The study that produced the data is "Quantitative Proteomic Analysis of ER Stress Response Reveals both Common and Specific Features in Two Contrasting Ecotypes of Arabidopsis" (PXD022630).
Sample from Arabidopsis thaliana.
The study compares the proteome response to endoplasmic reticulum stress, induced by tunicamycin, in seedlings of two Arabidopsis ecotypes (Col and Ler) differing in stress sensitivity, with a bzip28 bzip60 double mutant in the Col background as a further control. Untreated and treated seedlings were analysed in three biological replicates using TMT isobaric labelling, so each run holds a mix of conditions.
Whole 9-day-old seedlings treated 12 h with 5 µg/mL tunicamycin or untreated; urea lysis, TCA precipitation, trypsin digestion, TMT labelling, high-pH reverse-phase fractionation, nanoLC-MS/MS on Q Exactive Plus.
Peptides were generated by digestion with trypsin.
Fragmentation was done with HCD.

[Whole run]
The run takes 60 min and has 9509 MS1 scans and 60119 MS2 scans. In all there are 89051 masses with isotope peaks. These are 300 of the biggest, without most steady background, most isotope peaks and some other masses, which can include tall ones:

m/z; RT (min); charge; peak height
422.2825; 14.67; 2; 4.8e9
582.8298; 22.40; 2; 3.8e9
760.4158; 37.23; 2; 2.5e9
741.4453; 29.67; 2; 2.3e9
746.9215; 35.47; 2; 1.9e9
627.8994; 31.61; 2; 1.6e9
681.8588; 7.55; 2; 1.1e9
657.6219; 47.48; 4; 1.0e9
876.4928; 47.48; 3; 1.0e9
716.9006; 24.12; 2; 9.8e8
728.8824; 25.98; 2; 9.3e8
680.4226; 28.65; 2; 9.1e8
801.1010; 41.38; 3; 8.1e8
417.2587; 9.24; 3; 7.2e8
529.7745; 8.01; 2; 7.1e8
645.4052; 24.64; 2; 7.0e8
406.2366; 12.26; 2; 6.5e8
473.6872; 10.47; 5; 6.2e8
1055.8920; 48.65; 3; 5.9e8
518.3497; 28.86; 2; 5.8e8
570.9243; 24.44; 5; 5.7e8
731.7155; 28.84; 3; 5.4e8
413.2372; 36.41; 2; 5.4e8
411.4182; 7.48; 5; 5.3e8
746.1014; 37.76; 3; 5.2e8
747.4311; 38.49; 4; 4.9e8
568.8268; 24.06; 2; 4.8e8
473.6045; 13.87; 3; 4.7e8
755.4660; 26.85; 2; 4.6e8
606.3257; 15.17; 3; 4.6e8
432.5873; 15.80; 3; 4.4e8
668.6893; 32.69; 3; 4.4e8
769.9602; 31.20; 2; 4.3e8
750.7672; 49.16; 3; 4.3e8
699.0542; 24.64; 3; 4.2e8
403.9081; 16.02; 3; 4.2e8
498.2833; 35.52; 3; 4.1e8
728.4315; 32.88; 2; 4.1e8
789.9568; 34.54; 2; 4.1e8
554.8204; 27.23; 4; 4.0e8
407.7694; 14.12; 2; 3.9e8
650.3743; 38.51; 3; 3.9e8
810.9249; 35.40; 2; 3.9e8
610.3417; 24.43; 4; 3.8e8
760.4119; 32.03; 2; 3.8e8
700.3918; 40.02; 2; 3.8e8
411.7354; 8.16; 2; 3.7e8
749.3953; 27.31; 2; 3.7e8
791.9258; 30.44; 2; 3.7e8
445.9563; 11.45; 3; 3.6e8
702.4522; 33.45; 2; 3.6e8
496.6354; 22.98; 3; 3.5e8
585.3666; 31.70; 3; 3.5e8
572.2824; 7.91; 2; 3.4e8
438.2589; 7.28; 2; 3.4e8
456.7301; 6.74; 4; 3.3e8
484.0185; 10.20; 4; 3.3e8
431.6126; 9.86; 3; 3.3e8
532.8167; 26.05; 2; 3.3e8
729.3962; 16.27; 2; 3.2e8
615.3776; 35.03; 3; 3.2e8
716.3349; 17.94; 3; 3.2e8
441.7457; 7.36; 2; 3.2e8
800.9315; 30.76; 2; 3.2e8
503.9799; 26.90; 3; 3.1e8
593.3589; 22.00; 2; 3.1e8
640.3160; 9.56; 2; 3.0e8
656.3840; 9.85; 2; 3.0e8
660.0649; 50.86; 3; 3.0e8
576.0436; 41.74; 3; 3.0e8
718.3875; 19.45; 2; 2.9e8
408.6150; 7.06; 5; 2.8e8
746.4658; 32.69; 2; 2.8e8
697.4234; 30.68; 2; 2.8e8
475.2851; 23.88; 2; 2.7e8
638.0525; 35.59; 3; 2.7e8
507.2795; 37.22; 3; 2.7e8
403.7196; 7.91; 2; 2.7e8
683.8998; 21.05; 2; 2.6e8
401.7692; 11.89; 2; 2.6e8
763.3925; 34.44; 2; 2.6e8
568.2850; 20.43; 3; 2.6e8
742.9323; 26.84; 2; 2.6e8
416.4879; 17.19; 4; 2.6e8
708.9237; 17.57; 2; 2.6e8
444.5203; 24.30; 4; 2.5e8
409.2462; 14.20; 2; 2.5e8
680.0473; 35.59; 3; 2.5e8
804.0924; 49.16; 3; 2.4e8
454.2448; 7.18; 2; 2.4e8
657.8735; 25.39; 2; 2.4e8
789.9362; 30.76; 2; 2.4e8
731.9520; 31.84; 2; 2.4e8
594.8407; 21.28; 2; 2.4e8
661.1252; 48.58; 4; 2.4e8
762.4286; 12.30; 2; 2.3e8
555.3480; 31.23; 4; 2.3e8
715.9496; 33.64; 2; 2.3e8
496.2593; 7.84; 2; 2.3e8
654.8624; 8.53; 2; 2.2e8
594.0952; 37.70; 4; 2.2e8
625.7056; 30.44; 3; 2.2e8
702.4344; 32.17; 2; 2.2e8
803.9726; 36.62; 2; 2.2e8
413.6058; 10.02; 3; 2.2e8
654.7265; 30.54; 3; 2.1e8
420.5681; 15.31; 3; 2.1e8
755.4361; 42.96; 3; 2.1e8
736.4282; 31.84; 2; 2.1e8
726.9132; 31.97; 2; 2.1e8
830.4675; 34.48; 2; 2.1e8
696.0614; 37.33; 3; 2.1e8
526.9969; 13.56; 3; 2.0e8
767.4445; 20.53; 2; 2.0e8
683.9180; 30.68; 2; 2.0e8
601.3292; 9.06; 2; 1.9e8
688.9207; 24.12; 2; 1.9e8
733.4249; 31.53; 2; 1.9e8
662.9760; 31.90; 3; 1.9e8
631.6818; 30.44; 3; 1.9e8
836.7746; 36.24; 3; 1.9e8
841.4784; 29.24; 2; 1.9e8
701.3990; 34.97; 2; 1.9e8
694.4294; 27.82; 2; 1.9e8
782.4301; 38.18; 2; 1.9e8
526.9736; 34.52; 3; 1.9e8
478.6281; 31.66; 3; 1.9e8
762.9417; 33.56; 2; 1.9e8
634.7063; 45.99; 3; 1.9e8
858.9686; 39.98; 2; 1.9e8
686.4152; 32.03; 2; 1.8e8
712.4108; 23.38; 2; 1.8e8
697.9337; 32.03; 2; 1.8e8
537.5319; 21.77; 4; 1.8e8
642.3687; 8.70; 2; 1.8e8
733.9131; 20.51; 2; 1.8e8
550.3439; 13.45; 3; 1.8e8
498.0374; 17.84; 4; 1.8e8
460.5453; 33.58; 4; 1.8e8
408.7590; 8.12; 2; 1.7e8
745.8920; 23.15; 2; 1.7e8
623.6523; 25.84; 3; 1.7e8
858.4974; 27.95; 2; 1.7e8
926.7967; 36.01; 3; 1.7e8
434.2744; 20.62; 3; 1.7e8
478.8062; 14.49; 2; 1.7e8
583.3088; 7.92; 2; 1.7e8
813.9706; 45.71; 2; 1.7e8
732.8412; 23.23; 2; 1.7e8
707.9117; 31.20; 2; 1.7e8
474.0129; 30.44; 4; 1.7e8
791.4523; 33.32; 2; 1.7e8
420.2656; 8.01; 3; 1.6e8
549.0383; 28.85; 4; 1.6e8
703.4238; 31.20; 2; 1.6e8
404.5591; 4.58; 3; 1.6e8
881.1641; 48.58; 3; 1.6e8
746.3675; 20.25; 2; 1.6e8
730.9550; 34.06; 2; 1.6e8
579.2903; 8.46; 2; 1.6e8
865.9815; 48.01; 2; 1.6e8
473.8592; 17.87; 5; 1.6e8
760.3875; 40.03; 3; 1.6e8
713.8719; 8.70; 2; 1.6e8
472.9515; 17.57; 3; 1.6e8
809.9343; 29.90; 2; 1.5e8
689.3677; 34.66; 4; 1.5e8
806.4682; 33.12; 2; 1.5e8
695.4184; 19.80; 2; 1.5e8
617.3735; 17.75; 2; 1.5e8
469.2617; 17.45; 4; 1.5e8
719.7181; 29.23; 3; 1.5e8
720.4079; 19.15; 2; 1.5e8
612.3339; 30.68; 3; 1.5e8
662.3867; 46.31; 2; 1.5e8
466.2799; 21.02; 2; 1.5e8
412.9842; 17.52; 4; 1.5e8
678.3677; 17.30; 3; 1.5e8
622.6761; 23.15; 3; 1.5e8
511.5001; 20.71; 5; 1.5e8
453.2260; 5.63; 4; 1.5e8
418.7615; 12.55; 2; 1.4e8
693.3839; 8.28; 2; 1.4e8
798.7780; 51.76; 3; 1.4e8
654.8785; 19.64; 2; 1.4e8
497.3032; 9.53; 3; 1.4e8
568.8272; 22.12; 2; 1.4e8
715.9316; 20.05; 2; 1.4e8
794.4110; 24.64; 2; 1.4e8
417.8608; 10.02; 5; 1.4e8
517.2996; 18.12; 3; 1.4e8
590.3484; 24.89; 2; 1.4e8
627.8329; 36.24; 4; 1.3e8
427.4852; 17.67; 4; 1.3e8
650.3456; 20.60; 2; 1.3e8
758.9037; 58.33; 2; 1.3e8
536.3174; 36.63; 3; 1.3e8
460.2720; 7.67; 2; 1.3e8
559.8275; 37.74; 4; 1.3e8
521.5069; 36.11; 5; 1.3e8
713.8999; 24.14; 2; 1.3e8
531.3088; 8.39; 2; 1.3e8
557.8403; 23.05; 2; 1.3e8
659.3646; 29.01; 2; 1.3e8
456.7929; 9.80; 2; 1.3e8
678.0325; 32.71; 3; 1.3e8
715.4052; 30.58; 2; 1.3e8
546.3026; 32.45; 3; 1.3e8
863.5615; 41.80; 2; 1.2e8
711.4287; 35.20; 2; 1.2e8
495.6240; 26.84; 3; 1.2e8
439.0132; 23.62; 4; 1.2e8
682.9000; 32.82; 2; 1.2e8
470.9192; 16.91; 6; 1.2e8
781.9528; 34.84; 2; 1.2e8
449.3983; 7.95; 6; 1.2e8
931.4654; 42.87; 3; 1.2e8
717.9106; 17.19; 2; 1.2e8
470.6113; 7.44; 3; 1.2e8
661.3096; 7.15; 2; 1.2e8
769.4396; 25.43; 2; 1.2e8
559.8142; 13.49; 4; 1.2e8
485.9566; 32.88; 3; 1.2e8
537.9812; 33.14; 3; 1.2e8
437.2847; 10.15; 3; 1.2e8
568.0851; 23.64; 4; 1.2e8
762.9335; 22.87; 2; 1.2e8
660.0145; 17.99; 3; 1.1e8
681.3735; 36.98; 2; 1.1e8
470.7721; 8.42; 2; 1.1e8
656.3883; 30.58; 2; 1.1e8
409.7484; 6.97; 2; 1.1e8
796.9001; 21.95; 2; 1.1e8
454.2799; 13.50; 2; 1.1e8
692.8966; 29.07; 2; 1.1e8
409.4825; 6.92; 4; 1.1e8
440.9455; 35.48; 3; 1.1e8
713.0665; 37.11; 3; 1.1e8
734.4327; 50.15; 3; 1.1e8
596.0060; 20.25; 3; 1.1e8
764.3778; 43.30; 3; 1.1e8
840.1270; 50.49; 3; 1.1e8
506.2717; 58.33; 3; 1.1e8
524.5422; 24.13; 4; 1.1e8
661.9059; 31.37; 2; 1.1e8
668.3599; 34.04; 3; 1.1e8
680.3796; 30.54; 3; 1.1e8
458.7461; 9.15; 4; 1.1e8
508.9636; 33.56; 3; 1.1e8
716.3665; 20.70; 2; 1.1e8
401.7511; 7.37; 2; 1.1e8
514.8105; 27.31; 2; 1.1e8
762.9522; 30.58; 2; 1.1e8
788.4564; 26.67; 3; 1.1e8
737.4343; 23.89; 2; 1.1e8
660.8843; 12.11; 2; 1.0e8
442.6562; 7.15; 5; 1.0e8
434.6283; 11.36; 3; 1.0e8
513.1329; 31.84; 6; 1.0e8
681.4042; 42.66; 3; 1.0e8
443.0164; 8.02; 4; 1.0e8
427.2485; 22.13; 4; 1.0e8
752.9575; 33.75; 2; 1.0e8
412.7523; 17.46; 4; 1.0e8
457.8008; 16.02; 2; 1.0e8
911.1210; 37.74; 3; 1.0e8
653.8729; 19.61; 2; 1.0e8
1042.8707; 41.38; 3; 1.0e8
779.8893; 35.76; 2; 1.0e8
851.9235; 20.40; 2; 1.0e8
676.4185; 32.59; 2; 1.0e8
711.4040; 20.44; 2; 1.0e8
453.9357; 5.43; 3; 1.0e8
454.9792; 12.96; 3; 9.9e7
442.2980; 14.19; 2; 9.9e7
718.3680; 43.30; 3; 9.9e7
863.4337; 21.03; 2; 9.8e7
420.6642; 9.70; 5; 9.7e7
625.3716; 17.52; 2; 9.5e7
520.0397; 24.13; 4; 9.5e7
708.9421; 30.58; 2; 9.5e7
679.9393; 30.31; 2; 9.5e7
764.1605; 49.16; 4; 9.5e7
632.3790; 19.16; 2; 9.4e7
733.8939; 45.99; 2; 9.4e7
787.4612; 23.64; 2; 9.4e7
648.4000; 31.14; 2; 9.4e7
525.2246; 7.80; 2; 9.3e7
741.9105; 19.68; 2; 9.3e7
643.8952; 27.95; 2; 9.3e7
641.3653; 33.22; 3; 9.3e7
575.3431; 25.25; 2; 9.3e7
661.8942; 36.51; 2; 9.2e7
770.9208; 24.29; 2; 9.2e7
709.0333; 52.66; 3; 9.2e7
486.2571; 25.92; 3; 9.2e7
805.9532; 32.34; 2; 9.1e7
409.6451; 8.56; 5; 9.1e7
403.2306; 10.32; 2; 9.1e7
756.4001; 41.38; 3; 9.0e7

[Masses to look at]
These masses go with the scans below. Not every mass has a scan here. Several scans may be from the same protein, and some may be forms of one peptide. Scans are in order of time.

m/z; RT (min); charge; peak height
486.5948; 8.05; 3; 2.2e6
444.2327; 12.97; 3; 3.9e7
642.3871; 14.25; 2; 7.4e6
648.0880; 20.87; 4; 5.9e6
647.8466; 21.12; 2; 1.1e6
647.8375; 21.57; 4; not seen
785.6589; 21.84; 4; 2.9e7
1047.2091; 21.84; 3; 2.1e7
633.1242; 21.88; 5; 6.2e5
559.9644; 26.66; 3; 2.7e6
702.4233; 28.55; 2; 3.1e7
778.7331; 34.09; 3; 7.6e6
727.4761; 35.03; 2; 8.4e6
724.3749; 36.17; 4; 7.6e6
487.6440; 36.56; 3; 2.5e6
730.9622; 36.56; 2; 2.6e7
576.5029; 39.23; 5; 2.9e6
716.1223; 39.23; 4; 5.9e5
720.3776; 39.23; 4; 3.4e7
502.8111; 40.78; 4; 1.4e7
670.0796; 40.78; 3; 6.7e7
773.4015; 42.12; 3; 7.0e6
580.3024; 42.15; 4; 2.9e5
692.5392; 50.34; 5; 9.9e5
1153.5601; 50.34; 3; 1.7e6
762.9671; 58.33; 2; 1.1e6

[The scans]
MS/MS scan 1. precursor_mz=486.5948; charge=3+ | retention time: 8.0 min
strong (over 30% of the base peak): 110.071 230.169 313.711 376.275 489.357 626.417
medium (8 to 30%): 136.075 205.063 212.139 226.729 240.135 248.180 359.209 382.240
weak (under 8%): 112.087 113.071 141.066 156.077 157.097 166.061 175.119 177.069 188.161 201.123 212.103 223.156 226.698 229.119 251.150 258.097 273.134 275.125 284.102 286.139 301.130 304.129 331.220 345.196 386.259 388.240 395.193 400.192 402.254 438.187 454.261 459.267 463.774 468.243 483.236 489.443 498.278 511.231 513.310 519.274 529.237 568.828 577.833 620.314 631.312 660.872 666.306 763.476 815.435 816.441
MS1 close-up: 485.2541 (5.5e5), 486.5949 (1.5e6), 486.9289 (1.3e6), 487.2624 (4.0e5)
Peak labels:
  110.071 Imm-H
  136.075 Imm-Y
  141.066 b2-64
  157.097 int GV
  177.069 a2
  201.123 int VE-28
  205.063 b2
  223.156 int HL-28
  229.119 int VE
  230.169 whole tag
  240.135 b3-64
  251.150 int HL
  273.134 int YH-28
  275.125 int HH
  286.139 int GVE
  301.130 int YH
  304.129 b3
  313.711 y3^2
  376.275 y1
  382.240 y4^2
  400.192 int VYH
  438.187 int YHH
  463.774 y5^2
  468.243 b5-64
  489.357 y2
  513.310 y6^2
  529.237 int EVYH
  568.828 y7-18^2
  577.833 y7^2
  626.417 y3
  631.312 b6-64
  763.476 y4
Sequence: M[Oxidation]GVEVYHHLK[TMT6plex] 0.99
From: Bifunctional enolase 2/transcriptional activator (ENO2, P25696)

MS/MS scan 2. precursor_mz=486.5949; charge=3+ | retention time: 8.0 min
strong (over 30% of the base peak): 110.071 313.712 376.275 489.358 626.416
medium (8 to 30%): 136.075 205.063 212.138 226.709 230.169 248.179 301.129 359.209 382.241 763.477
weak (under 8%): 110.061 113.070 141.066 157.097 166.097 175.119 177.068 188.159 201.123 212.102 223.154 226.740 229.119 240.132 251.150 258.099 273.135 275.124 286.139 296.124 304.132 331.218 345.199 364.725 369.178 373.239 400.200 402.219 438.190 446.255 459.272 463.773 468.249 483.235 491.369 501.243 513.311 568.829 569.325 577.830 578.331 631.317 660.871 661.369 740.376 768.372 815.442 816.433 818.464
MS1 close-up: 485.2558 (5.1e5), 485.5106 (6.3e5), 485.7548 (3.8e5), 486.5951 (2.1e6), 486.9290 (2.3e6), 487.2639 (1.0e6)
The same precursor as scan 1 and at about the same time. Recurring here: that scan's y2, y3, y3^2, y4, y4^2, y5^2, y6^2 and y7^2.
Peak labels:
  110.071 Imm-H
  136.075 Imm-Y
  141.066 b2-64
  157.097 int GV
  177.068 a2
  201.123 int VE-28
  205.063 b2
  223.154 int HL-28
  229.119 int VE
  230.169 whole tag
  240.132 b3-64
  251.150 int HL
  273.135 int YH-28
  275.124 int HH
  286.139 int GVE
  301.129 int YH
  304.132 b3
  313.712 y3^2
  369.178 b4-64
  376.275 y1
  382.241 y4^2
  400.200 int VYH
  438.190 int YHH
  463.773 y5^2
  468.249 b5-64
  489.358 y2
  513.311 y6^2
  568.829 y7-18^2
  569.325 y7-18^2 M+1
  577.830 y7^2
  578.331 y7^2 M+1
  626.416 y3
  631.317 b6-64
  763.477 y4
  768.372 b7-64
Sequence: M[Oxidation]GVEVYHHLK[TMT6plex] 0.99
From: Bifunctional enolase 2/transcriptional activator (ENO2, P25696)

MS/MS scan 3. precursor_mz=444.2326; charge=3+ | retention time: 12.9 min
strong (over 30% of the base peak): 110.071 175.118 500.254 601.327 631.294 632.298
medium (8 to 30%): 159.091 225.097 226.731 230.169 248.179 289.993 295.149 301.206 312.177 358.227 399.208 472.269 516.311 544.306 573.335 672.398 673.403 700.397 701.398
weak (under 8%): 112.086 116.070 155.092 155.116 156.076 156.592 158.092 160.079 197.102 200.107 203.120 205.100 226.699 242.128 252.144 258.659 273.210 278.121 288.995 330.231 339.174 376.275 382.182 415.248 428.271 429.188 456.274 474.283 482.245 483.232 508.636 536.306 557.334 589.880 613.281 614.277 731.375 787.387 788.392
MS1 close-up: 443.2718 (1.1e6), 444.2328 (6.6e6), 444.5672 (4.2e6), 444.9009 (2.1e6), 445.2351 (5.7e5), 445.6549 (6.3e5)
Peak labels:
  110.071 Imm-H
  112.086 Imm-R-17
  156.592 y2^2
  158.092 y1-17
  159.091 Imm-W
  175.118 y1
  197.102 int SH-28
  200.107 y3^2
  225.097 int SH
  230.169 whole tag
  273.210 a1
  295.149 y2-17
  301.206 b1
  312.177 y2
  330.231 a2
  358.227 b2
  382.182 y3-17
  399.208 y3
  482.245 y4-18
  483.232 y4-17
  500.254 y4
  516.311 a3
  544.306 b3
  573.335 a4
  601.327 b4
  613.281 y5-18
  631.294 y5
  672.398 a5
  700.397 b5
  787.387 y7
Sequence: [TMT6plex]-AGWGVMTSHR 0.99
From: Bifunctional enolase 2/transcriptional activator (ENO2, P25696)

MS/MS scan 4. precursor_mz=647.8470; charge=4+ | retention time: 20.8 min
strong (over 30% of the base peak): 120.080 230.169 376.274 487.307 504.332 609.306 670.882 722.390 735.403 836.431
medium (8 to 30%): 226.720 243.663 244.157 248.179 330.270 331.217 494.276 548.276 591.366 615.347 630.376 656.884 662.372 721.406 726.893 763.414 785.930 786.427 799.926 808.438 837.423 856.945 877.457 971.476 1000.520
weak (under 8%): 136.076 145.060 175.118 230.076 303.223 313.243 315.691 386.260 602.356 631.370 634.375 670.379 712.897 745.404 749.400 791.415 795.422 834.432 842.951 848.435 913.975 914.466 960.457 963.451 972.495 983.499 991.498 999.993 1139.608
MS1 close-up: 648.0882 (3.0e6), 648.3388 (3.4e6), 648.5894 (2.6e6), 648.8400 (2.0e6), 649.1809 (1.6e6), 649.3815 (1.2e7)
Peak labels:
  120.080 Imm-F
  136.076 Imm-Y
  145.060 int GS
  230.169 whole tag
  244.157 y2-17^2
  303.223 a1
  315.691 y4-18^2
  331.217 b1
  376.274 y1
  487.307 y2-17
  494.276 b2
  504.332 y2
  591.366 y3
  609.306 b3
  630.376 y4-18
  634.375 int FK[TMT6plex]E
  662.372 b7-17^2
  670.882 b7^2
  722.390 b4
  726.893 b8-17^2
  735.403 b8^2
  745.404 y5-17
  763.414 int FK[TMT6plex]EE
  791.415 b9-17^2
  799.926 b9^2
  808.438 a5
  836.431 b5
  837.423 b5 M+1
  848.435 b10-17^2
  856.945 b10^2
  913.975 b11^2
  914.466 b11^2 M+1
  972.495 y7-18
  983.499 b6
Sequence: [TMT6plex]-TYDLNFK[TMT6plex]EENNNGSQK[TMT6plex] 0.90
From: Bifunctional enolase 2/transcriptional activator (ENO2, P25696)

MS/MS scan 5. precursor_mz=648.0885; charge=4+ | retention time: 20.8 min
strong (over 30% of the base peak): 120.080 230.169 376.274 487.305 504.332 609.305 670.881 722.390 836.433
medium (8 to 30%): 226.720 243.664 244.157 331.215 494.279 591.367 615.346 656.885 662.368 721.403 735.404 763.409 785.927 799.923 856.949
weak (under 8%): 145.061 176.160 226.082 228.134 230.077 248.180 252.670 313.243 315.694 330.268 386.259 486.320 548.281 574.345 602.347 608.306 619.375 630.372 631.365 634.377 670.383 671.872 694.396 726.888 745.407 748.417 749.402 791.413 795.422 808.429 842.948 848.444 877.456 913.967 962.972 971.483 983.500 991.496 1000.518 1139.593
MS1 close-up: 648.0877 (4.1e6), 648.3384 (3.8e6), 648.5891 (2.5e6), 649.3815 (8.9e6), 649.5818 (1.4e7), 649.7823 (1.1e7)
Against scan 4, this peptide measures about 0.97 Da heavier. The peaks in common include that scan's b7^2, b8^2, b9^2, b10^2, b11^2, y1, y2 and y3.
Peak labels:
  120.080 Imm-F
  145.061 int GS
  228.134 int LN
  230.077 int NN[Deamidated]
  230.169 whole tag
  244.157 y2-17^2
  252.670 y2^2
  315.694 y4-18^2
  331.215 b1
  376.274 y1
  486.320 y2-18
  487.305 y2-17
  494.279 b2
  504.332 y2
  591.367 y3
  609.305 b3
  619.375 int NFK[TMT6plex]
  630.372 y4-18
  631.365 y4-17
  634.377 int FK[TMT6plex]E
  662.368 b7-17^2
  670.881 b7^2
  694.396 a4
  722.390 b4
  726.888 b8-17^2
  735.404 b8^2
  745.407 y5-18
  748.417 int NFK[TMT6plex]E
  763.409 y5
  791.413 b9-17^2
  799.923 b9^2
  808.429 a5
  836.433 b5
  856.949 b10^2
  877.456 y6
  913.967 b11^2
  962.972 b12-17^2
  971.483 b12^2
  983.500 b6
  991.496 y7
Sequence: [TMT6plex]-TYDLNFK[TMT6plex]EENNN[Deamidated]GSQK[TMT6plex] 0.98
From: Bifunctional enolase 2/transcriptional activator (ENO2, P25696)

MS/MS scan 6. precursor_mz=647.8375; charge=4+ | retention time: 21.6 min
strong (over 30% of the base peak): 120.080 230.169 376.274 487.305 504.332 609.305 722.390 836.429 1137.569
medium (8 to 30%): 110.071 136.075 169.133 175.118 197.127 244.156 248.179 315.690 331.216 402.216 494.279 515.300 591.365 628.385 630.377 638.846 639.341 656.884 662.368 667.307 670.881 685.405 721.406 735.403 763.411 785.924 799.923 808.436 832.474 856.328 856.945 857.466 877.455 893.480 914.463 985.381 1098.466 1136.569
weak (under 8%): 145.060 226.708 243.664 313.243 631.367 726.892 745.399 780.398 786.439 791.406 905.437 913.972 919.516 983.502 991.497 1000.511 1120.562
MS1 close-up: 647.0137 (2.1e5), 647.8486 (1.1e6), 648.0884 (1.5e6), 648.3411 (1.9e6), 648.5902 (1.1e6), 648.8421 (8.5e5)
The same precursor as scan 4. Recurring here: that scan's b7^2, b8^2, b9^2, b10^2, b11^2, y1, y2 and y3.
Peak labels:
  120.080 Imm-F
  136.075 Imm-Y
  145.060 int GS
  230.169 whole tag
  244.156 y2-17^2
  315.690 y4-18^2
  331.216 b1
  376.274 y1
  487.305 y2-17
  494.279 b2
  504.332 y2
  591.365 y3
  609.305 b3
  630.377 y4-18
  662.368 b7-17^2
  670.881 b7^2
  722.390 b4
  726.892 b8-17^2
  735.403 b8^2
  745.399 y5-17
  763.411 int FK[TMT6plex]EE
  791.406 b9-17^2
  799.923 b9^2
  808.436 a5
  836.429 b5
  856.945 b10^2
  913.972 b11^2
  914.463 b11^2 M+1
  983.502 b6
  1120.562 y15-18^2
Sequence: [TMT6plex]-TYDLNFK[TMT6plex]EENNNGSQK[TMT6plex] 0.90
From: Bifunctional enolase 2/transcriptional activator (ENO2, P25696)
Likely also present: [TMT6plex]-GDLIGFSSNR, charge 2, m/z 647.85; its peaks: y1 175.118, b2 402.216, b3 515.300, b4 628.385, y6 667.307, b5 685.405, y7 780.398, b6 832.474, y8 893.480, b7 919.516

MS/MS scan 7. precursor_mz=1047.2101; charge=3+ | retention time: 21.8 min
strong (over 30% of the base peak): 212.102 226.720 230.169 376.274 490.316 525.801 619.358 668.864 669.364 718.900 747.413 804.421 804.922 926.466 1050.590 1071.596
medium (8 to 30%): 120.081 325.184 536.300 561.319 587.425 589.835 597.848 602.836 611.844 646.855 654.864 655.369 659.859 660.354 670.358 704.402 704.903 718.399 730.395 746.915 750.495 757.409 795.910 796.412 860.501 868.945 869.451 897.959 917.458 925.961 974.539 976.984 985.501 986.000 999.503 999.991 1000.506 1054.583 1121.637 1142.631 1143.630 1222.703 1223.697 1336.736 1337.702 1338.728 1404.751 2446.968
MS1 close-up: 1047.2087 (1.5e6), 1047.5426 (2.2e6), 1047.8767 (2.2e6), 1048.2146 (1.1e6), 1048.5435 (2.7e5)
Peak labels:
  120.081 Imm-F
  212.102 int PN
  230.169 whole tag
  325.184 int PNI
  376.274 y1
  490.316 y2
  525.801 b5^2
  536.300 y7^2
  561.319 b6^2
  587.425 b1
  602.836 b7-18^2
  611.844 b7^2
  619.358 y3
  659.859 b8-18^2
  660.354 b8-17^2
  668.864 b8^2
  669.364 b8^2 M+1
  718.399 b9^2
  718.900 b9^2 M+1
  730.395 y4-17
  746.915 b10^2
  747.413 y4
  750.495 b2
  795.910 b11-17^2
  796.412 b11-17^2 M+1
  804.421 b11^2
  804.922 b11^2 M+1
  860.501 y5
  868.945 b12^2
  869.451 b12^2 M+1
  917.458 b14-17^2
  925.961 b14^2
  926.466 b14^2 M+1
  974.539 y6
  999.503 b15^2
  999.991 b15^2 M+1
  1000.506 b15^2 M+2
  1050.590 b5
  1054.583 y7-17
  1071.596 y7
  1121.637 b6
  1142.631 y8
  1143.630 y8 M+1
  1336.736 b8
Sequence: [TMT6plex]-K[TMT6plex]YGQDATNVGDEGGFAPNIQENK[TMT6plex] 0.99
From: Bifunctional enolase 2/transcriptional activator (ENO2, P25696)

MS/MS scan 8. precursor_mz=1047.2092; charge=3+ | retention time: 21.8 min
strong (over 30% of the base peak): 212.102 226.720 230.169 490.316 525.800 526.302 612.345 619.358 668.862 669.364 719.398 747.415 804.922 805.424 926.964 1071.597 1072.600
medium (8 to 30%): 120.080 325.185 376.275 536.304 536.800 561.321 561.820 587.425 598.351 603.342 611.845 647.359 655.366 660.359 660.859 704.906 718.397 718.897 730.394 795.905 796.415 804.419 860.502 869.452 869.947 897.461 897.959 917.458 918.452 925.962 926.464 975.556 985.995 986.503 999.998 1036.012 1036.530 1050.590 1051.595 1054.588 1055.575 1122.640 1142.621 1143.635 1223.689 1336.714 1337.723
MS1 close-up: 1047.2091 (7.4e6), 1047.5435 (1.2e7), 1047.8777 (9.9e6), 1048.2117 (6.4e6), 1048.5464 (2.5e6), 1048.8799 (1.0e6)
Same precursor as scan 7 and at about the same time. Recurring here: scan 7's y1, y2, y3, y4, y5, y7, y7^2 and y8.
Peak labels:
  120.080 Imm-F
  230.169 whole tag
  325.185 int PNI
  376.275 y1
  490.316 y2
  525.800 b5^2
  526.302 b5^2 M+1
  536.304 y7^2
  536.800 y7^2 M+1
  561.321 b6^2
  587.425 b1
  611.845 b7^2
  619.358 y3
  660.359 b8-17^2
  660.859 b8-17^2 M+1
  668.862 b8^2
  718.397 b9^2
  718.897 b9^2 M+1
  719.398 b9^2 M+2
  730.394 y4-17
  747.415 y4
  795.905 b11-17^2
  796.415 b11-17^2 M+1
  804.419 b11^2
  860.502 y5
  897.461 b13^2
  897.959 b13^2 M+1
  917.458 b14-17^2
  925.962 b14^2
  1050.590 b5
  1051.595 b5 M+1
  1071.597 y7
  1142.621 y8
  1336.714 b8
Sequence: [TMT6plex]-K[TMT6plex]YGQDATNVGDEGGFAPNIQENK[TMT6plex] 0.99
From: Bifunctional enolase 2/transcriptional activator (ENO2, P25696)

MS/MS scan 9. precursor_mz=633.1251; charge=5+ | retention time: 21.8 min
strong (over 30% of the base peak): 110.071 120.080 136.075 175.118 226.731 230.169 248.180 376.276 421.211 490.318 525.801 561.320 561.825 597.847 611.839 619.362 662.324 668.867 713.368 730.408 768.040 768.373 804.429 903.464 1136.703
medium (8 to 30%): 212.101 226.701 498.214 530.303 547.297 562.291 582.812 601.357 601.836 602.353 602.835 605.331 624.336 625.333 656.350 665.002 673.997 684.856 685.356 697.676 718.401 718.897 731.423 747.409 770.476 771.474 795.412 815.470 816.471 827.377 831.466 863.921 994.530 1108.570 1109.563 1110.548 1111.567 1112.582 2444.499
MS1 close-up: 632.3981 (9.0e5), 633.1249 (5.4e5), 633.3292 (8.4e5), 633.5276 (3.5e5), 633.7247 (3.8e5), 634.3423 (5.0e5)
Peak labels: none made
Sequence: unknown

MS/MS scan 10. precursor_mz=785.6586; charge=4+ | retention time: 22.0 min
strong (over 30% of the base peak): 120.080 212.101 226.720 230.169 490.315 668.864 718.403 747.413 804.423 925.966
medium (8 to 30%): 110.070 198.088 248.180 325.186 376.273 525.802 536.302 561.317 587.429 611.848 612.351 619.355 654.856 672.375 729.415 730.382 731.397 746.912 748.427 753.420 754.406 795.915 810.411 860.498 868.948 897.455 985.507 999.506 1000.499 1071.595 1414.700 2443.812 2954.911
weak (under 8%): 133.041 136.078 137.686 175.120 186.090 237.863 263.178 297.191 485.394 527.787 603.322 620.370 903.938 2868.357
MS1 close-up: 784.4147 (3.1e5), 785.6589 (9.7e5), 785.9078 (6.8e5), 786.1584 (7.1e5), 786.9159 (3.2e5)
The same neutral mass as scan 8, at another charge and at about the same time. Recurring here: scan 8's b14^2, y1, y2, y3, y4, y5, y7 and y7^2.
Peak labels:
  120.080 Imm-F
  136.078 Imm-Y
  186.090 int GQ
  212.101 int PN
  230.169 whole tag
  325.186 int PNI
  376.273 y1
  490.315 y2
  525.802 b5^2
  527.787 y7-17^2
  536.302 y7^2
  561.317 b6^2
  587.429 b1
  603.322 b7-17^2
  611.848 b7^2
  612.351 b7^2 M+1
  619.355 y3
  668.864 b8^2
  718.403 b9^2
  729.415 y4-18
  730.382 y4-17
  746.912 b10^2
  747.413 y4
  748.427 y4 M+1
  795.915 b11-17^2
  804.423 b11^2
  860.498 y5
  868.948 b12^2
  897.455 b13^2
  925.966 b14^2
  999.506 b15^2
  1071.595 y7
Sequence: [TMT6plex]-K[TMT6plex]YGQDATNVGDEGGFAPNIQENK[TMT6plex] 0.99
From: Bifunctional enolase 2/transcriptional activator (ENO2, P25696)

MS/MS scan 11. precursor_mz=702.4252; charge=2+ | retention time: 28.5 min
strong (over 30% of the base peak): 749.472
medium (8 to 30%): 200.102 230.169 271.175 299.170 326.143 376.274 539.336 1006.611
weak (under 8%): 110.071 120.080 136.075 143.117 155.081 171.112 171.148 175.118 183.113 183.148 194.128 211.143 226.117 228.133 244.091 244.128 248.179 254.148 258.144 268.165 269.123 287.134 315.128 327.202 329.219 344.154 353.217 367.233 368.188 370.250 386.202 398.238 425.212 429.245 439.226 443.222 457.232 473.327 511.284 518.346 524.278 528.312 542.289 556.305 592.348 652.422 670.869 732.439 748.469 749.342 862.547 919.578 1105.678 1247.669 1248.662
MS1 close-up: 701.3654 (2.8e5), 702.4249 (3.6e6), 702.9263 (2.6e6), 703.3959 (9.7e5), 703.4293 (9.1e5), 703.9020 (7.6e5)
Peak labels:
  136.075 Imm-Y
  143.117 int AV-28
  171.112 int AV
  183.148 int IP-28
  200.102 b3
  211.143 int IP
  226.117 int VSG-18
  228.133 int GAV
  230.169 whole tag
  244.128 int VSG
  258.144 int SGI
  268.165 int GIP
  271.175 a4
  299.170 b4
  327.202 int GAVV
  376.274 y1
  398.238 b5
  524.278 b7-18
  539.336 y2
  542.289 b7
  652.422 y3
  732.439 y4-17
  749.472 y4
  919.578 y6
  1006.611 y7
  1105.678 y8
Sequence: AGAVVSGIPLYK[TMT6plex] 0.99
From: Bifunctional enolase 2/transcriptional activator (ENO2, P25696)

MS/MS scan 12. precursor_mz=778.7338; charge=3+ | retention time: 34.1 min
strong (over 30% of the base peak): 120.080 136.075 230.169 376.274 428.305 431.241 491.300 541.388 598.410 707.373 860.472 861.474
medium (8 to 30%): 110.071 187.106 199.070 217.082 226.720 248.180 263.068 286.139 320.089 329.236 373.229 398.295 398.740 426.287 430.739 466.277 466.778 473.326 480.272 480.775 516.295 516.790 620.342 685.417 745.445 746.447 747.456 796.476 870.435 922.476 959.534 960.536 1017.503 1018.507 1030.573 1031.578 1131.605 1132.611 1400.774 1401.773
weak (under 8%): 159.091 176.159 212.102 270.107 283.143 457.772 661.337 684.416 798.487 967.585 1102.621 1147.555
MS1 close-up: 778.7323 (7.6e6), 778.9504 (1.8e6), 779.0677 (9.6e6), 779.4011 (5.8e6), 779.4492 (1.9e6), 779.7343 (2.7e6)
Peak labels:
  120.080 Imm-F
  136.075 Imm-Y
  230.169 whole tag
  286.139 int DVA
  320.089 int GM[Oxidation]D
  329.236 b1
  376.274 y1
  428.305 b2
  491.300 y2
  541.388 b3
  598.410 b4
  620.342 y3
  707.373 y4
  745.445 b5
  796.476 b6-64
  860.472 b6
  870.435 y5
  959.534 b7
  1017.503 y6
  1030.573 b8
  1031.578 b8 M+1
Sequence: [TMT6plex]-VVIGM[Oxidation]DVAASEFYSEDK[TMT6plex] 0.99
From: Bifunctional enolase 2/transcriptional activator (ENO2, P25696)

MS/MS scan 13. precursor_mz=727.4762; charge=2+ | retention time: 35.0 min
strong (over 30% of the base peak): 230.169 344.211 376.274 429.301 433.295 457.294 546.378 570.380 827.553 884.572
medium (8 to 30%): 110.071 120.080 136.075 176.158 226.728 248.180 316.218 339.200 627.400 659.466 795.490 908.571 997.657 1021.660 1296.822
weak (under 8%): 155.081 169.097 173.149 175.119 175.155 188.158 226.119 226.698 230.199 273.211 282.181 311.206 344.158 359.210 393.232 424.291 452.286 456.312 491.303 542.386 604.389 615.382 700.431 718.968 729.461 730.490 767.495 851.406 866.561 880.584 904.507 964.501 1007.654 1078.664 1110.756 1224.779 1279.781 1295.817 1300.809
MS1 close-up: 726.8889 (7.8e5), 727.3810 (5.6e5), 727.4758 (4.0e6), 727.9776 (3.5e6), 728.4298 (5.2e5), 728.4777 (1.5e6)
Peak labels:
  155.081 int GP
  169.097 int PA
  226.119 int GPA
  230.169 whole tag
  282.181 int PAL
  316.218 a1
  339.200 int IGPA
  344.211 b1
  376.274 y1
  429.301 a2
  433.295 y2
  452.286 int PALIG
  457.294 b2
  542.386 a3
  546.378 y3
  570.380 b3
  627.400 b4
  659.466 y4
  718.968 prec-17^2
  730.490 y5
  767.495 a6
  795.490 b6
  827.553 y6
  880.584 a7
  884.572 y7
  908.571 b7
  997.657 y8
  1021.660 b8
  1078.664 b9
Sequence: [TMT6plex]-NIIGPALIGK[TMT6plex] 0.99
From: Bifunctional enolase 2/transcriptional activator (ENO2, P25696)

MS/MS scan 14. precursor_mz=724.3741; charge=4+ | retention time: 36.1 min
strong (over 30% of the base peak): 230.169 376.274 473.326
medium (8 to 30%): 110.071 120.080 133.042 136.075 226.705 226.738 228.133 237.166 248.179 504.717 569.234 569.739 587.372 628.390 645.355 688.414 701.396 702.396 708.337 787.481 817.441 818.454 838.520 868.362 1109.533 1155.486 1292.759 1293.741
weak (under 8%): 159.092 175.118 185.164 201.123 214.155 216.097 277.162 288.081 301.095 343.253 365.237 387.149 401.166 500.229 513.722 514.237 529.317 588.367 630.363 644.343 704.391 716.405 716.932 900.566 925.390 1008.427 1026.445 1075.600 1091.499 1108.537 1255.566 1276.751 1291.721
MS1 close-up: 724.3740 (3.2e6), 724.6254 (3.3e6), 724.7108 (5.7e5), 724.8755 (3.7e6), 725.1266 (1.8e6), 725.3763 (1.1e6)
Peak labels:
  133.042 Imm-C(cam)
  230.169 whole tag
  237.166 y2^2
  288.081 int GDD
  376.274 y1
  387.149 int VGDD
  401.166 int GDDL
  473.326 y2
  587.372 y3
  588.367 y3 M+1
  644.343 b4-64
  688.414 y4
  708.337 b4
  787.481 y5
  868.362 b5
  900.566 y6
  925.390 b6
  1008.427 b7-18
  1026.445 b7
  1155.486 b8
Sequence: [TMT6plex]-M[Oxidation]TTEC[Carbamidomethyl]GTEVQIVGDDLLVTNPK[TMT6plex] 0.99
From: Bifunctional enolase 2/transcriptional activator (ENO2, P25696)

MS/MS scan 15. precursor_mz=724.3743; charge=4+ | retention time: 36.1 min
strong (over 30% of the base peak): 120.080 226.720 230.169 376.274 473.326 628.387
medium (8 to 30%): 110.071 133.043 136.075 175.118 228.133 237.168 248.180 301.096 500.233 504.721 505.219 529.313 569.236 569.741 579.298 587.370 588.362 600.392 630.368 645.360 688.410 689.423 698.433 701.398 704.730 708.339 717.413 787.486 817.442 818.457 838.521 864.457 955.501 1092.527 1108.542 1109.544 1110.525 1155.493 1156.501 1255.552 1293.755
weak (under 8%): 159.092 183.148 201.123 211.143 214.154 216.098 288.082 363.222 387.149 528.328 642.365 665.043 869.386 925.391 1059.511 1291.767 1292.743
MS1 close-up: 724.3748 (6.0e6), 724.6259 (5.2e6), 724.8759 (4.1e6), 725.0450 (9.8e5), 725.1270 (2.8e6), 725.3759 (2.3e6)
Same precursor as scan 14 and at about the same time. Shared peaks include that scan's b6, b8, y1, y2, y2^2, y3, y4 and y5.
Peak labels:
  133.043 Imm-C(cam)
  230.169 whole tag
  237.168 y2^2
  288.082 int GDD
  376.274 y1
  387.149 int VGDD
  473.326 y2
  579.298 b3
  587.370 y3
  688.410 y4
  689.423 y4 M+1
  708.339 b4
  787.486 y5
  925.391 b6
  1155.493 b8
  1156.501 b8 M+1
Sequence: [TMT6plex]-M[Oxidation]TTEC[Carbamidomethyl]GTEVQIVGDDLLVTNPK[TMT6plex] 0.90
From: Bifunctional enolase 2/transcriptional activator (ENO2, P25696)

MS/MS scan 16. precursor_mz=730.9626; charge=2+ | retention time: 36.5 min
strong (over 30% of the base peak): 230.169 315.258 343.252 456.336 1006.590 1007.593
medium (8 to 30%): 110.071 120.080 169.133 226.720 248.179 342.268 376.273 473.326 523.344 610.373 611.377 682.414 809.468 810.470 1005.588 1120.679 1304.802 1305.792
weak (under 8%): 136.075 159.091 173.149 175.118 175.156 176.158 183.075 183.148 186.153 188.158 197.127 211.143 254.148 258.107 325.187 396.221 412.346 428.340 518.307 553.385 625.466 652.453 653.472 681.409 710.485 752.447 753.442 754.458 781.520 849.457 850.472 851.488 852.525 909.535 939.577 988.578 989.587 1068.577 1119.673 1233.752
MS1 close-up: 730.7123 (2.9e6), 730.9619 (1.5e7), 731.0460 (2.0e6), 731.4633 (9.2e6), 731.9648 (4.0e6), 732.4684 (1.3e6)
Peak labels:
  120.080 Imm-F
  230.169 whole tag
  254.148 int PVG
  315.258 a1
  325.187 int PVGA
  343.252 b1
  376.273 y1
  396.221 int PVGAA
  428.340 a2
  456.336 b2
  523.344 y2
  553.385 b3
  610.373 y3
  652.453 b4
  681.409 y4
  752.447 y5
  809.468 y6
  1005.588 y8
Sequence: [TMT6plex]-ILPVGAASFK[TMT6plex] 0.99
From: Bifunctional enolase 2/transcriptional activator (ENO2, P25696)

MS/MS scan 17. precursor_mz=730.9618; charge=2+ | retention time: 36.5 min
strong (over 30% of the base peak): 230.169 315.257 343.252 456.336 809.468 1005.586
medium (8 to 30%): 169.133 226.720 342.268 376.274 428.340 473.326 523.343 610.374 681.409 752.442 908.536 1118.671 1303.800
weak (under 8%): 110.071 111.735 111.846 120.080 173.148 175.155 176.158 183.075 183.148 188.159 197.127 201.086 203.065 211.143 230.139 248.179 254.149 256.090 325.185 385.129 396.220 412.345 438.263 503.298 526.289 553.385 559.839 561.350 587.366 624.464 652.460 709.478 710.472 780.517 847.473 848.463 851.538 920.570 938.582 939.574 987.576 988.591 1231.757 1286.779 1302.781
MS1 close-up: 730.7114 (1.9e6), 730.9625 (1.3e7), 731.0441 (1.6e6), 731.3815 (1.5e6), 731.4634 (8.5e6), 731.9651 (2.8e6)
The same precursor as scan 16 and at about the same time. The peaks in common include scan 16's b4, y1, y2, y3, y4, y5, y6 and y8.
Peak labels:
  120.080 Imm-F
  169.133 int PV-28
  183.148 int LP-28
  197.127 int PV
  211.143 int LP
  230.169 whole tag
  254.149 int PVG
  315.257 a1
  325.185 int PVGA
  343.252 b1
  376.274 y1
  396.220 int PVGAA
  428.340 a2
  456.336 b2
  503.298 y8^2
  523.343 y2
  553.385 b3
  559.839 y9^2
  610.374 y3
  624.464 a4
  652.460 b4
  681.409 y4
  709.478 b5
  710.472 b5 M+1
  752.442 y5
  780.517 b6
  809.468 y6
  908.536 y7
  920.570 b8-18
  938.582 b8
  939.574 b8 M+1
  987.576 y8-18
  988.591 y8-18 M+1
  1005.586 y8
  1118.671 y9
Sequence: [TMT6plex]-ILPVGAASFK[TMT6plex] 0.99
From: Bifunctional enolase 2/transcriptional activator (ENO2, P25696)

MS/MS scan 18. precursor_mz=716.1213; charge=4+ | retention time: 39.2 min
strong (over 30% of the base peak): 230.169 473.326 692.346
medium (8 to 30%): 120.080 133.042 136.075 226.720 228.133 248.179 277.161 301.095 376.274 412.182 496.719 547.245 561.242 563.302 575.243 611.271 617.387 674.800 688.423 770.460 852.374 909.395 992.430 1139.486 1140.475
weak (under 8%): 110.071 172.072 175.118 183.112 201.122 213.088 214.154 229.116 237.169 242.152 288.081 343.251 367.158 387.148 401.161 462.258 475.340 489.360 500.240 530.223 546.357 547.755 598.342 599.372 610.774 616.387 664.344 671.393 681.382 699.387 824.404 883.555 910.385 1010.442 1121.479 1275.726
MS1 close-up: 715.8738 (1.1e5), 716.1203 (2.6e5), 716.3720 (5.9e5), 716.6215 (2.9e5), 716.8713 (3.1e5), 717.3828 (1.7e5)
Against scan 14, the neutral mass is about 33.01 Da lighter. Shared peaks include that scan's y1, y2 and y2^2.
Peak labels:
  133.042 Imm-C(cam)
  183.112 int VT-18
  201.122 int VT
  214.154 int QI-28
  228.133 int VQ
  229.116 int EV
  230.169 whole tag
  237.169 y2^2
  242.152 int QI
  277.161 y3-17^2
  288.081 int GDD
  376.274 y1
  387.148 int VGDD
  401.161 int GDDL
  462.258 b2
  473.326 y2
  563.302 b3
  664.344 a4
  671.393 y4
  692.346 b4
  770.460 y5
  852.374 b5
  909.395 b6
  910.385 b6 M+1
  992.430 b7-18
  1010.442 b7
  1121.479 b8-18
  1139.486 b8
  1140.475 b8 M+1
Sequence: [TMT6plex]-MTTEC[Carbamidomethyl]GTEVQIVGDDLLVTN[Ammonia-loss]PK[TMT6plex] 0.65
From: Bifunctional enolase 2/transcriptional activator (ENO2, P25696), if the peptide is right

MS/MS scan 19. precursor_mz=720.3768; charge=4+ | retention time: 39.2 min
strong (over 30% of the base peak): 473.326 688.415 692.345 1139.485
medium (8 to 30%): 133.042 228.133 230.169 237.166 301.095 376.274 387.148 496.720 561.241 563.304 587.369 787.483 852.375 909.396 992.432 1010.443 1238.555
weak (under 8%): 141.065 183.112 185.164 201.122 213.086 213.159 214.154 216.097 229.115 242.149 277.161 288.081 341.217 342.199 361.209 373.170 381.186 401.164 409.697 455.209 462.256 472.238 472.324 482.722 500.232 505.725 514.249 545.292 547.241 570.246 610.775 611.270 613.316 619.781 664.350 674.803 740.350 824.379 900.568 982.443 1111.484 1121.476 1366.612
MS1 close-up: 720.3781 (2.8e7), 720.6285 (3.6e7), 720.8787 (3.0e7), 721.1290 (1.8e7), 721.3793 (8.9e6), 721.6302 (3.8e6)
Relative to scan 14, this peptide measures about 15.99 Da lighter. The peaks in common include scan 14's y1, y2, y2^2, y3, y4, y5 and y6. Shifted by that mass: that scan's b4 to 692.345, b5 to 852.375, b6 to 909.396, b7 to 1010.443, b8 to 1139.485.
Peak labels:
  133.042 Imm-C(cam)
  183.112 int VT-18
  185.164 int IV-28
  201.122 int VT
  213.159 int IV
  214.154 int QI-28
  216.097 int TN
  228.133 int VQ
  229.115 int EV
  230.169 whole tag
  237.166 y2^2
  242.149 int QI
  288.081 int GDD
  341.217 int VQI
  342.199 int DLL
  361.209 b1
  376.274 y1
  387.148 int VGDD
  401.164 int GDDL
  462.256 b2
  473.326 y2
  545.292 b3-18
  563.304 b3
  587.369 y3
  664.350 a4
  688.415 y4
  692.345 b4
  787.483 y5
  824.379 a5
  852.375 b5
  900.568 y6
  909.396 b6
  982.443 a7
  992.432 b7-18
  1010.443 b7
  1111.484 a8
  1121.476 b8-18
  1139.485 b8
  1238.555 b9
  1366.612 b10
Sequence: [TMT6plex]-MTTEC[Carbamidomethyl]GTEVQIVGDDLLVTNPK[TMT6plex] 0.99
From: Bifunctional enolase 2/transcriptional activator (ENO2, P25696)

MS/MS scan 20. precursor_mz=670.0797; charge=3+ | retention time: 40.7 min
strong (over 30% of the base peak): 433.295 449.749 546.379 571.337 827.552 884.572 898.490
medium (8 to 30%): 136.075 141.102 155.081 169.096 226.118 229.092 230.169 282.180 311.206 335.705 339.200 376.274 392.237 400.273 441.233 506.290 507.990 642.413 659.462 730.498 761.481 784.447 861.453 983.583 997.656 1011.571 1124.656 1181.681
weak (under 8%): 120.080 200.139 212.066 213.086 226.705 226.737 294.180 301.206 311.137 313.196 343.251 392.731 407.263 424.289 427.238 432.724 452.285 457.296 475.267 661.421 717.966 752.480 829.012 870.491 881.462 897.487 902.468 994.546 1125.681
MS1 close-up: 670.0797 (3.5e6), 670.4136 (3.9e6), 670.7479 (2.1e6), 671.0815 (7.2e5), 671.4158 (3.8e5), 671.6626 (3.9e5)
Relative to scan 13, the neutral mass is about 554.28 Da heavier. The peaks in common include that scan's y1, y2, y3, y4, y5, y6, y7 and y8. Shifted by that mass: that scan's b1 to 898.490 (b7 here), b2 to 1011.571 (b8 here), b3 to 1124.656 (b9 here), b4 to 1181.681 (b10 here).
Peak labels:
  141.102 int PA-28
  155.081 int GP
  169.096 int PA
  226.118 int GPA
  229.092 int NN
  230.169 whole tag
  282.180 int PAL
  301.206 b1
  339.200 int IGPA
  376.274 y1
  400.273 b2
  433.295 y2
  452.285 int PALIG
  457.296 b3
  546.379 y3
  571.337 b4
  659.462 y4
  730.498 y5
  784.447 b6
  827.552 y6
  870.491 a7
  881.462 b7-17
  884.572 y7
  898.490 b7
  983.583 a8
  994.546 b8-17
  997.656 y8
  1011.571 b8
  1124.656 b9
  1181.681 b10
Sequence: [TMT6plex]-AVGNVNNIIGPALIGK[TMT6plex] 0.99
From: Bifunctional enolase 2/transcriptional activator (ENO2, P25696)

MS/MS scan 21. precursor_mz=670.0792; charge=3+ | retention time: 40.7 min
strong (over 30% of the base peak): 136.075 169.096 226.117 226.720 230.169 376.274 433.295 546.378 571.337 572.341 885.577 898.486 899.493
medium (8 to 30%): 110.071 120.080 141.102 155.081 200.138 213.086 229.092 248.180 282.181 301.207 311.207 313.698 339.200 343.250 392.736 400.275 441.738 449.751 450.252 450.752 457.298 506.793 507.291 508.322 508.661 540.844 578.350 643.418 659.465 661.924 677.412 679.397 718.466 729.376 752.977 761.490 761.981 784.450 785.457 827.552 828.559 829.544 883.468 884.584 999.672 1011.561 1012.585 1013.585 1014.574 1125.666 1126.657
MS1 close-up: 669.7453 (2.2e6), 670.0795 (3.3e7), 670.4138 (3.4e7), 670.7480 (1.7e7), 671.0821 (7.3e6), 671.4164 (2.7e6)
The same precursor as scan 20 and at about the same time. Shared peaks include scan 20's b7, b8, y1, y2, y3, y4, y6 and y7.
Peak labels:
  226.117 int GPA
  230.169 whole tag
  282.181 int PAL
  301.207 b1
  339.200 int IGPA
  376.274 y1
  400.275 b2
  433.295 y2
  457.298 b3
  546.378 y3
  571.337 b4
  659.465 y4
  784.450 b6
  827.552 y6
  884.584 y7
  898.486 b7
  1011.561 b8
Sequence: [TMT6plex]-AVGNVNNIIGPALIGK[TMT6plex] 0.99
From: Bifunctional enolase 2/transcriptional activator (ENO2, P25696)

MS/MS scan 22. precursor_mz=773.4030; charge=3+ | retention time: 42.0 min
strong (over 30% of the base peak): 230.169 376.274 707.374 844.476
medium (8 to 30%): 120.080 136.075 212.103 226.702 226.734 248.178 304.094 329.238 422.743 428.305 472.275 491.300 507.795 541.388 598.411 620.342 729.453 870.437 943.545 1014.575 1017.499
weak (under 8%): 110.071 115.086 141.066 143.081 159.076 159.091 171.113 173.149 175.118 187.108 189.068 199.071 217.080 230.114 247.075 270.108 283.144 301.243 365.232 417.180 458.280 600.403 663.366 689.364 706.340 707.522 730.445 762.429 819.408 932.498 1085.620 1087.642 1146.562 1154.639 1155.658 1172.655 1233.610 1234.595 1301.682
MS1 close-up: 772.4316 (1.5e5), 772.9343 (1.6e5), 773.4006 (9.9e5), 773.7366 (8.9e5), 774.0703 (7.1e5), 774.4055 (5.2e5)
Compared with scan 12, this peptide measures about 15.99 Da lighter. The peaks in common include scan 12's b3, b4, y1, y2, y3, y4, y5 and y6. Shifted by that mass: that scan's b5 to 729.453, b6 to 844.476, b7 to 943.545, b8 to 1014.575.
Peak labels:
  115.086 int AA-28
  120.080 Imm-F
  136.075 Imm-Y
  141.066 int AS-18
  143.081 int AA
  159.076 int AS
  171.113 int IG
  189.068 int GM
  199.071 int SE-18
  212.103 int AAS-18
  217.080 int SE
  230.114 int AAS
  230.169 whole tag
  247.075 int MD
  301.243 a1
  304.094 int GMD
  329.238 b1
  376.274 y1
  417.180 int IGMD
  428.305 b2
  491.300 y2
  541.388 b3
  598.411 b4
  620.342 y3
  689.364 y4-18
  707.374 y4
  729.453 b5
  730.445 b5 M+1
  844.476 b6
  870.437 y5
  943.545 b7
  1014.575 b8
  1017.499 y6
  1085.620 b9
  1146.562 y7
  1154.639 b10-18
  1155.658 b10-18 M+1
  1172.655 b10
  1301.682 b11
Sequence: [TMT6plex]-VVIGMDVAASEFYSEDK[TMT6plex] 0.99
From: Bifunctional enolase 2/transcriptional activator (ENO2, P25696)

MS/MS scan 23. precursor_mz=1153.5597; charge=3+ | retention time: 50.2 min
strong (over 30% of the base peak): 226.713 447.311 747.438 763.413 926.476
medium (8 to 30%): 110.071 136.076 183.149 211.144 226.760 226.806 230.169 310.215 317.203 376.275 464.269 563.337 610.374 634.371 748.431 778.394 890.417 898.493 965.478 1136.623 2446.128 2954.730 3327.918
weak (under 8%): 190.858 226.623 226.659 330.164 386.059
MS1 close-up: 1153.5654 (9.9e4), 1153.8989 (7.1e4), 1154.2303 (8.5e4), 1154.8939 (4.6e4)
Peak labels:
  110.071 Imm-H
  136.076 Imm-Y
  183.149 int PI-28
  211.144 int PI
  230.169 whole tag
  310.215 int PIV
  317.203 b1
  330.164 int SIE
  376.275 y1
  447.311 y2
  464.269 b2
  563.337 b3
  610.374 y3
  634.371 b4
  747.438 y4
  748.431 y4 M+1
  763.413 b5
  890.417 y12^2
  898.493 a6
  926.476 b6
  1136.623 b8
Sequence: [TMT6plex]-SFVAEYPIVSIEDPFDQDDWEHYAK[TMT6plex] 0.99
From: Bifunctional enolase 2/transcriptional activator (ENO2, P25696)

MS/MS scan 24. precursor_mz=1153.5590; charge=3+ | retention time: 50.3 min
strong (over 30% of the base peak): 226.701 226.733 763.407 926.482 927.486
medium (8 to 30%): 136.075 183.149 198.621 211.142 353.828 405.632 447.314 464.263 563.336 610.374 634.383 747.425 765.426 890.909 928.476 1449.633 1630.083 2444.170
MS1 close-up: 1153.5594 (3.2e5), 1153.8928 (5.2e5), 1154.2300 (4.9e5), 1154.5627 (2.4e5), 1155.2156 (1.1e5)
The same precursor as scan 23 and at about the same time. The peaks in common include that scan's b2, b3, b4, b5, b6, y2, y3 and y4.
Peak labels:
  136.075 Imm-Y
  447.314 y2
  464.263 b2
  563.336 b3
  610.374 y3
  634.383 b4
  747.425 y4
  763.407 b5
  926.482 b6
  927.486 b6 M+1
  928.476 b6 M+2
Sequence: [TMT6plex]-SFVAEYPIVSIEDPFDQDDWEHYAK[TMT6plex] 0.90
From: Bifunctional enolase 2/transcriptional activator (ENO2, P25696)

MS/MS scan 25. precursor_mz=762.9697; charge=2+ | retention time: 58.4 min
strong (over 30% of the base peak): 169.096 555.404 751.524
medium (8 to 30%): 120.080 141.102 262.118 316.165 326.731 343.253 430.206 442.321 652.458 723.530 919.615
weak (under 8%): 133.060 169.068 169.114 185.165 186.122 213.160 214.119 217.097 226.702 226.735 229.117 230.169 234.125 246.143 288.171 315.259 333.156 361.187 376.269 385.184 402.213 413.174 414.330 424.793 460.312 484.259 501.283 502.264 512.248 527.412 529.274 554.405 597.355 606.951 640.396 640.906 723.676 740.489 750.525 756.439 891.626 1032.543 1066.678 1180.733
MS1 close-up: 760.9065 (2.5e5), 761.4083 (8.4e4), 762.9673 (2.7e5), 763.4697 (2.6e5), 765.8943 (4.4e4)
Peak labels:
  120.080 Imm-F
  133.060 y1
  141.102 int PA-28
  169.096 int PA
  185.165 int VL-28
  186.122 int NV-28
  213.160 int VL
  214.119 int NV
  229.117 y2-17
  230.169 whole tag
  234.125 int FN-28
  246.143 y2
  262.118 int FN
  315.259 a1
  316.165 int PAF
  333.156 int AFN
  343.253 b1
  361.187 int FNV
  414.330 a2
  430.206 int PAFN
  442.321 b2
  527.412 a3
  529.274 int PAFNV
  555.404 b3
  652.458 b4
  723.530 a5
  751.524 b5
  891.626 a7
  919.615 b7
  1066.678 b8
  1180.733 b9
Sequence: [TMT6plex]-IVLPVPAFNVIN 0.99
From: Bifunctional enolase 2/transcriptional activator (ENO2, P25696)

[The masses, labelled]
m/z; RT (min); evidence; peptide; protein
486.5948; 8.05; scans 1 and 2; M[Oxidation]GVEVYHHLK[TMT6plex]; ENO2
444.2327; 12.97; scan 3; [TMT6plex]-AGWGVMTSHR; ENO2
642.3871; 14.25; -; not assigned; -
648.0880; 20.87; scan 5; [TMT6plex]-TYDLNFK[TMT6plex]EENNN[Deamidated]GSQK[TMT6plex]; ENO2
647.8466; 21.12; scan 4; [TMT6plex]-TYDLNFK[TMT6plex]EENNNGSQK[TMT6plex]; ENO2
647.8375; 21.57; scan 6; [TMT6plex]-TYDLNFK[TMT6plex]EENNNGSQK[TMT6plex]; ENO2
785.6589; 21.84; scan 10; [TMT6plex]-K[TMT6plex]YGQDATNVGDEGGFAPNIQENK[TMT6plex]; ENO2
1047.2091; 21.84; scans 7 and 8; [TMT6plex]-K[TMT6plex]YGQDATNVGDEGGFAPNIQENK[TMT6plex]; ENO2
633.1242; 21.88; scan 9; not assigned; -
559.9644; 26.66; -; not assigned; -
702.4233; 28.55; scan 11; AGAVVSGIPLYK[TMT6plex]; ENO2
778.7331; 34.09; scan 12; [TMT6plex]-VVIGM[Oxidation]DVAASEFYSEDK[TMT6plex]; ENO2
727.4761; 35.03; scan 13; [TMT6plex]-NIIGPALIGK[TMT6plex]; ENO2
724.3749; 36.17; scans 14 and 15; [TMT6plex]-M[Oxidation]TTEC[Carbamidomethyl]GTEVQIVGDDLLVTNPK[TMT6plex]; ENO2
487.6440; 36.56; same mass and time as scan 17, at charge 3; [TMT6plex]-ILPVGAASFK[TMT6plex]; ENO2
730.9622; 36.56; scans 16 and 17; [TMT6plex]-ILPVGAASFK[TMT6plex]; ENO2
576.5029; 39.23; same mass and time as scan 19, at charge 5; [TMT6plex]-MTTEC[Carbamidomethyl]GTEVQIVGDDLLVTNPK[TMT6plex]; ENO2
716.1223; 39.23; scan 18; [TMT6plex]-MTTEC[Carbamidomethyl]GTEVQIVGDDLLVTN[Ammonia-loss]PK[TMT6plex] (uncertain); ENO2, if the peptide is right
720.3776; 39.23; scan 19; [TMT6plex]-MTTEC[Carbamidomethyl]GTEVQIVGDDLLVTNPK[TMT6plex]; ENO2
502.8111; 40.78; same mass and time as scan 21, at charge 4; [TMT6plex]-AVGNVNNIIGPALIGK[TMT6plex]; ENO2
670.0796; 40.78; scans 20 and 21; [TMT6plex]-AVGNVNNIIGPALIGK[TMT6plex]; ENO2
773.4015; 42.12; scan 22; [TMT6plex]-VVIGMDVAASEFYSEDK[TMT6plex]; ENO2
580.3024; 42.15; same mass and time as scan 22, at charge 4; [TMT6plex]-VVIGMDVAASEFYSEDK[TMT6plex]; ENO2
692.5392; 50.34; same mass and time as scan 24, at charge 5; [TMT6plex]-SFVAEYPIVSIEDPFDQDDWEHYAK[TMT6plex]; ENO2
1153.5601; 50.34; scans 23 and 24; [TMT6plex]-SFVAEYPIVSIEDPFDQDDWEHYAK[TMT6plex]; ENO2
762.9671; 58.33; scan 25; [TMT6plex]-IVLPVPAFNVIN; ENO2

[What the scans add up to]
- Scans 1, 2, 3, 4, 5, 6, 7, 8, 10, 11, 12, 13, 14, 15, 16, 17, 19, 20, 21, 22, 23, 24 and 25: 12 peptides of Bifunctional enolase 2/transcriptional activator (ENO2, P25696). These scans cover residues 66-81, 126-137, 148-159, 175-184, 189-198, 204-226, 245-277, 289-335 and 372-381 of its 444 residues. Scan 18 may belong here too.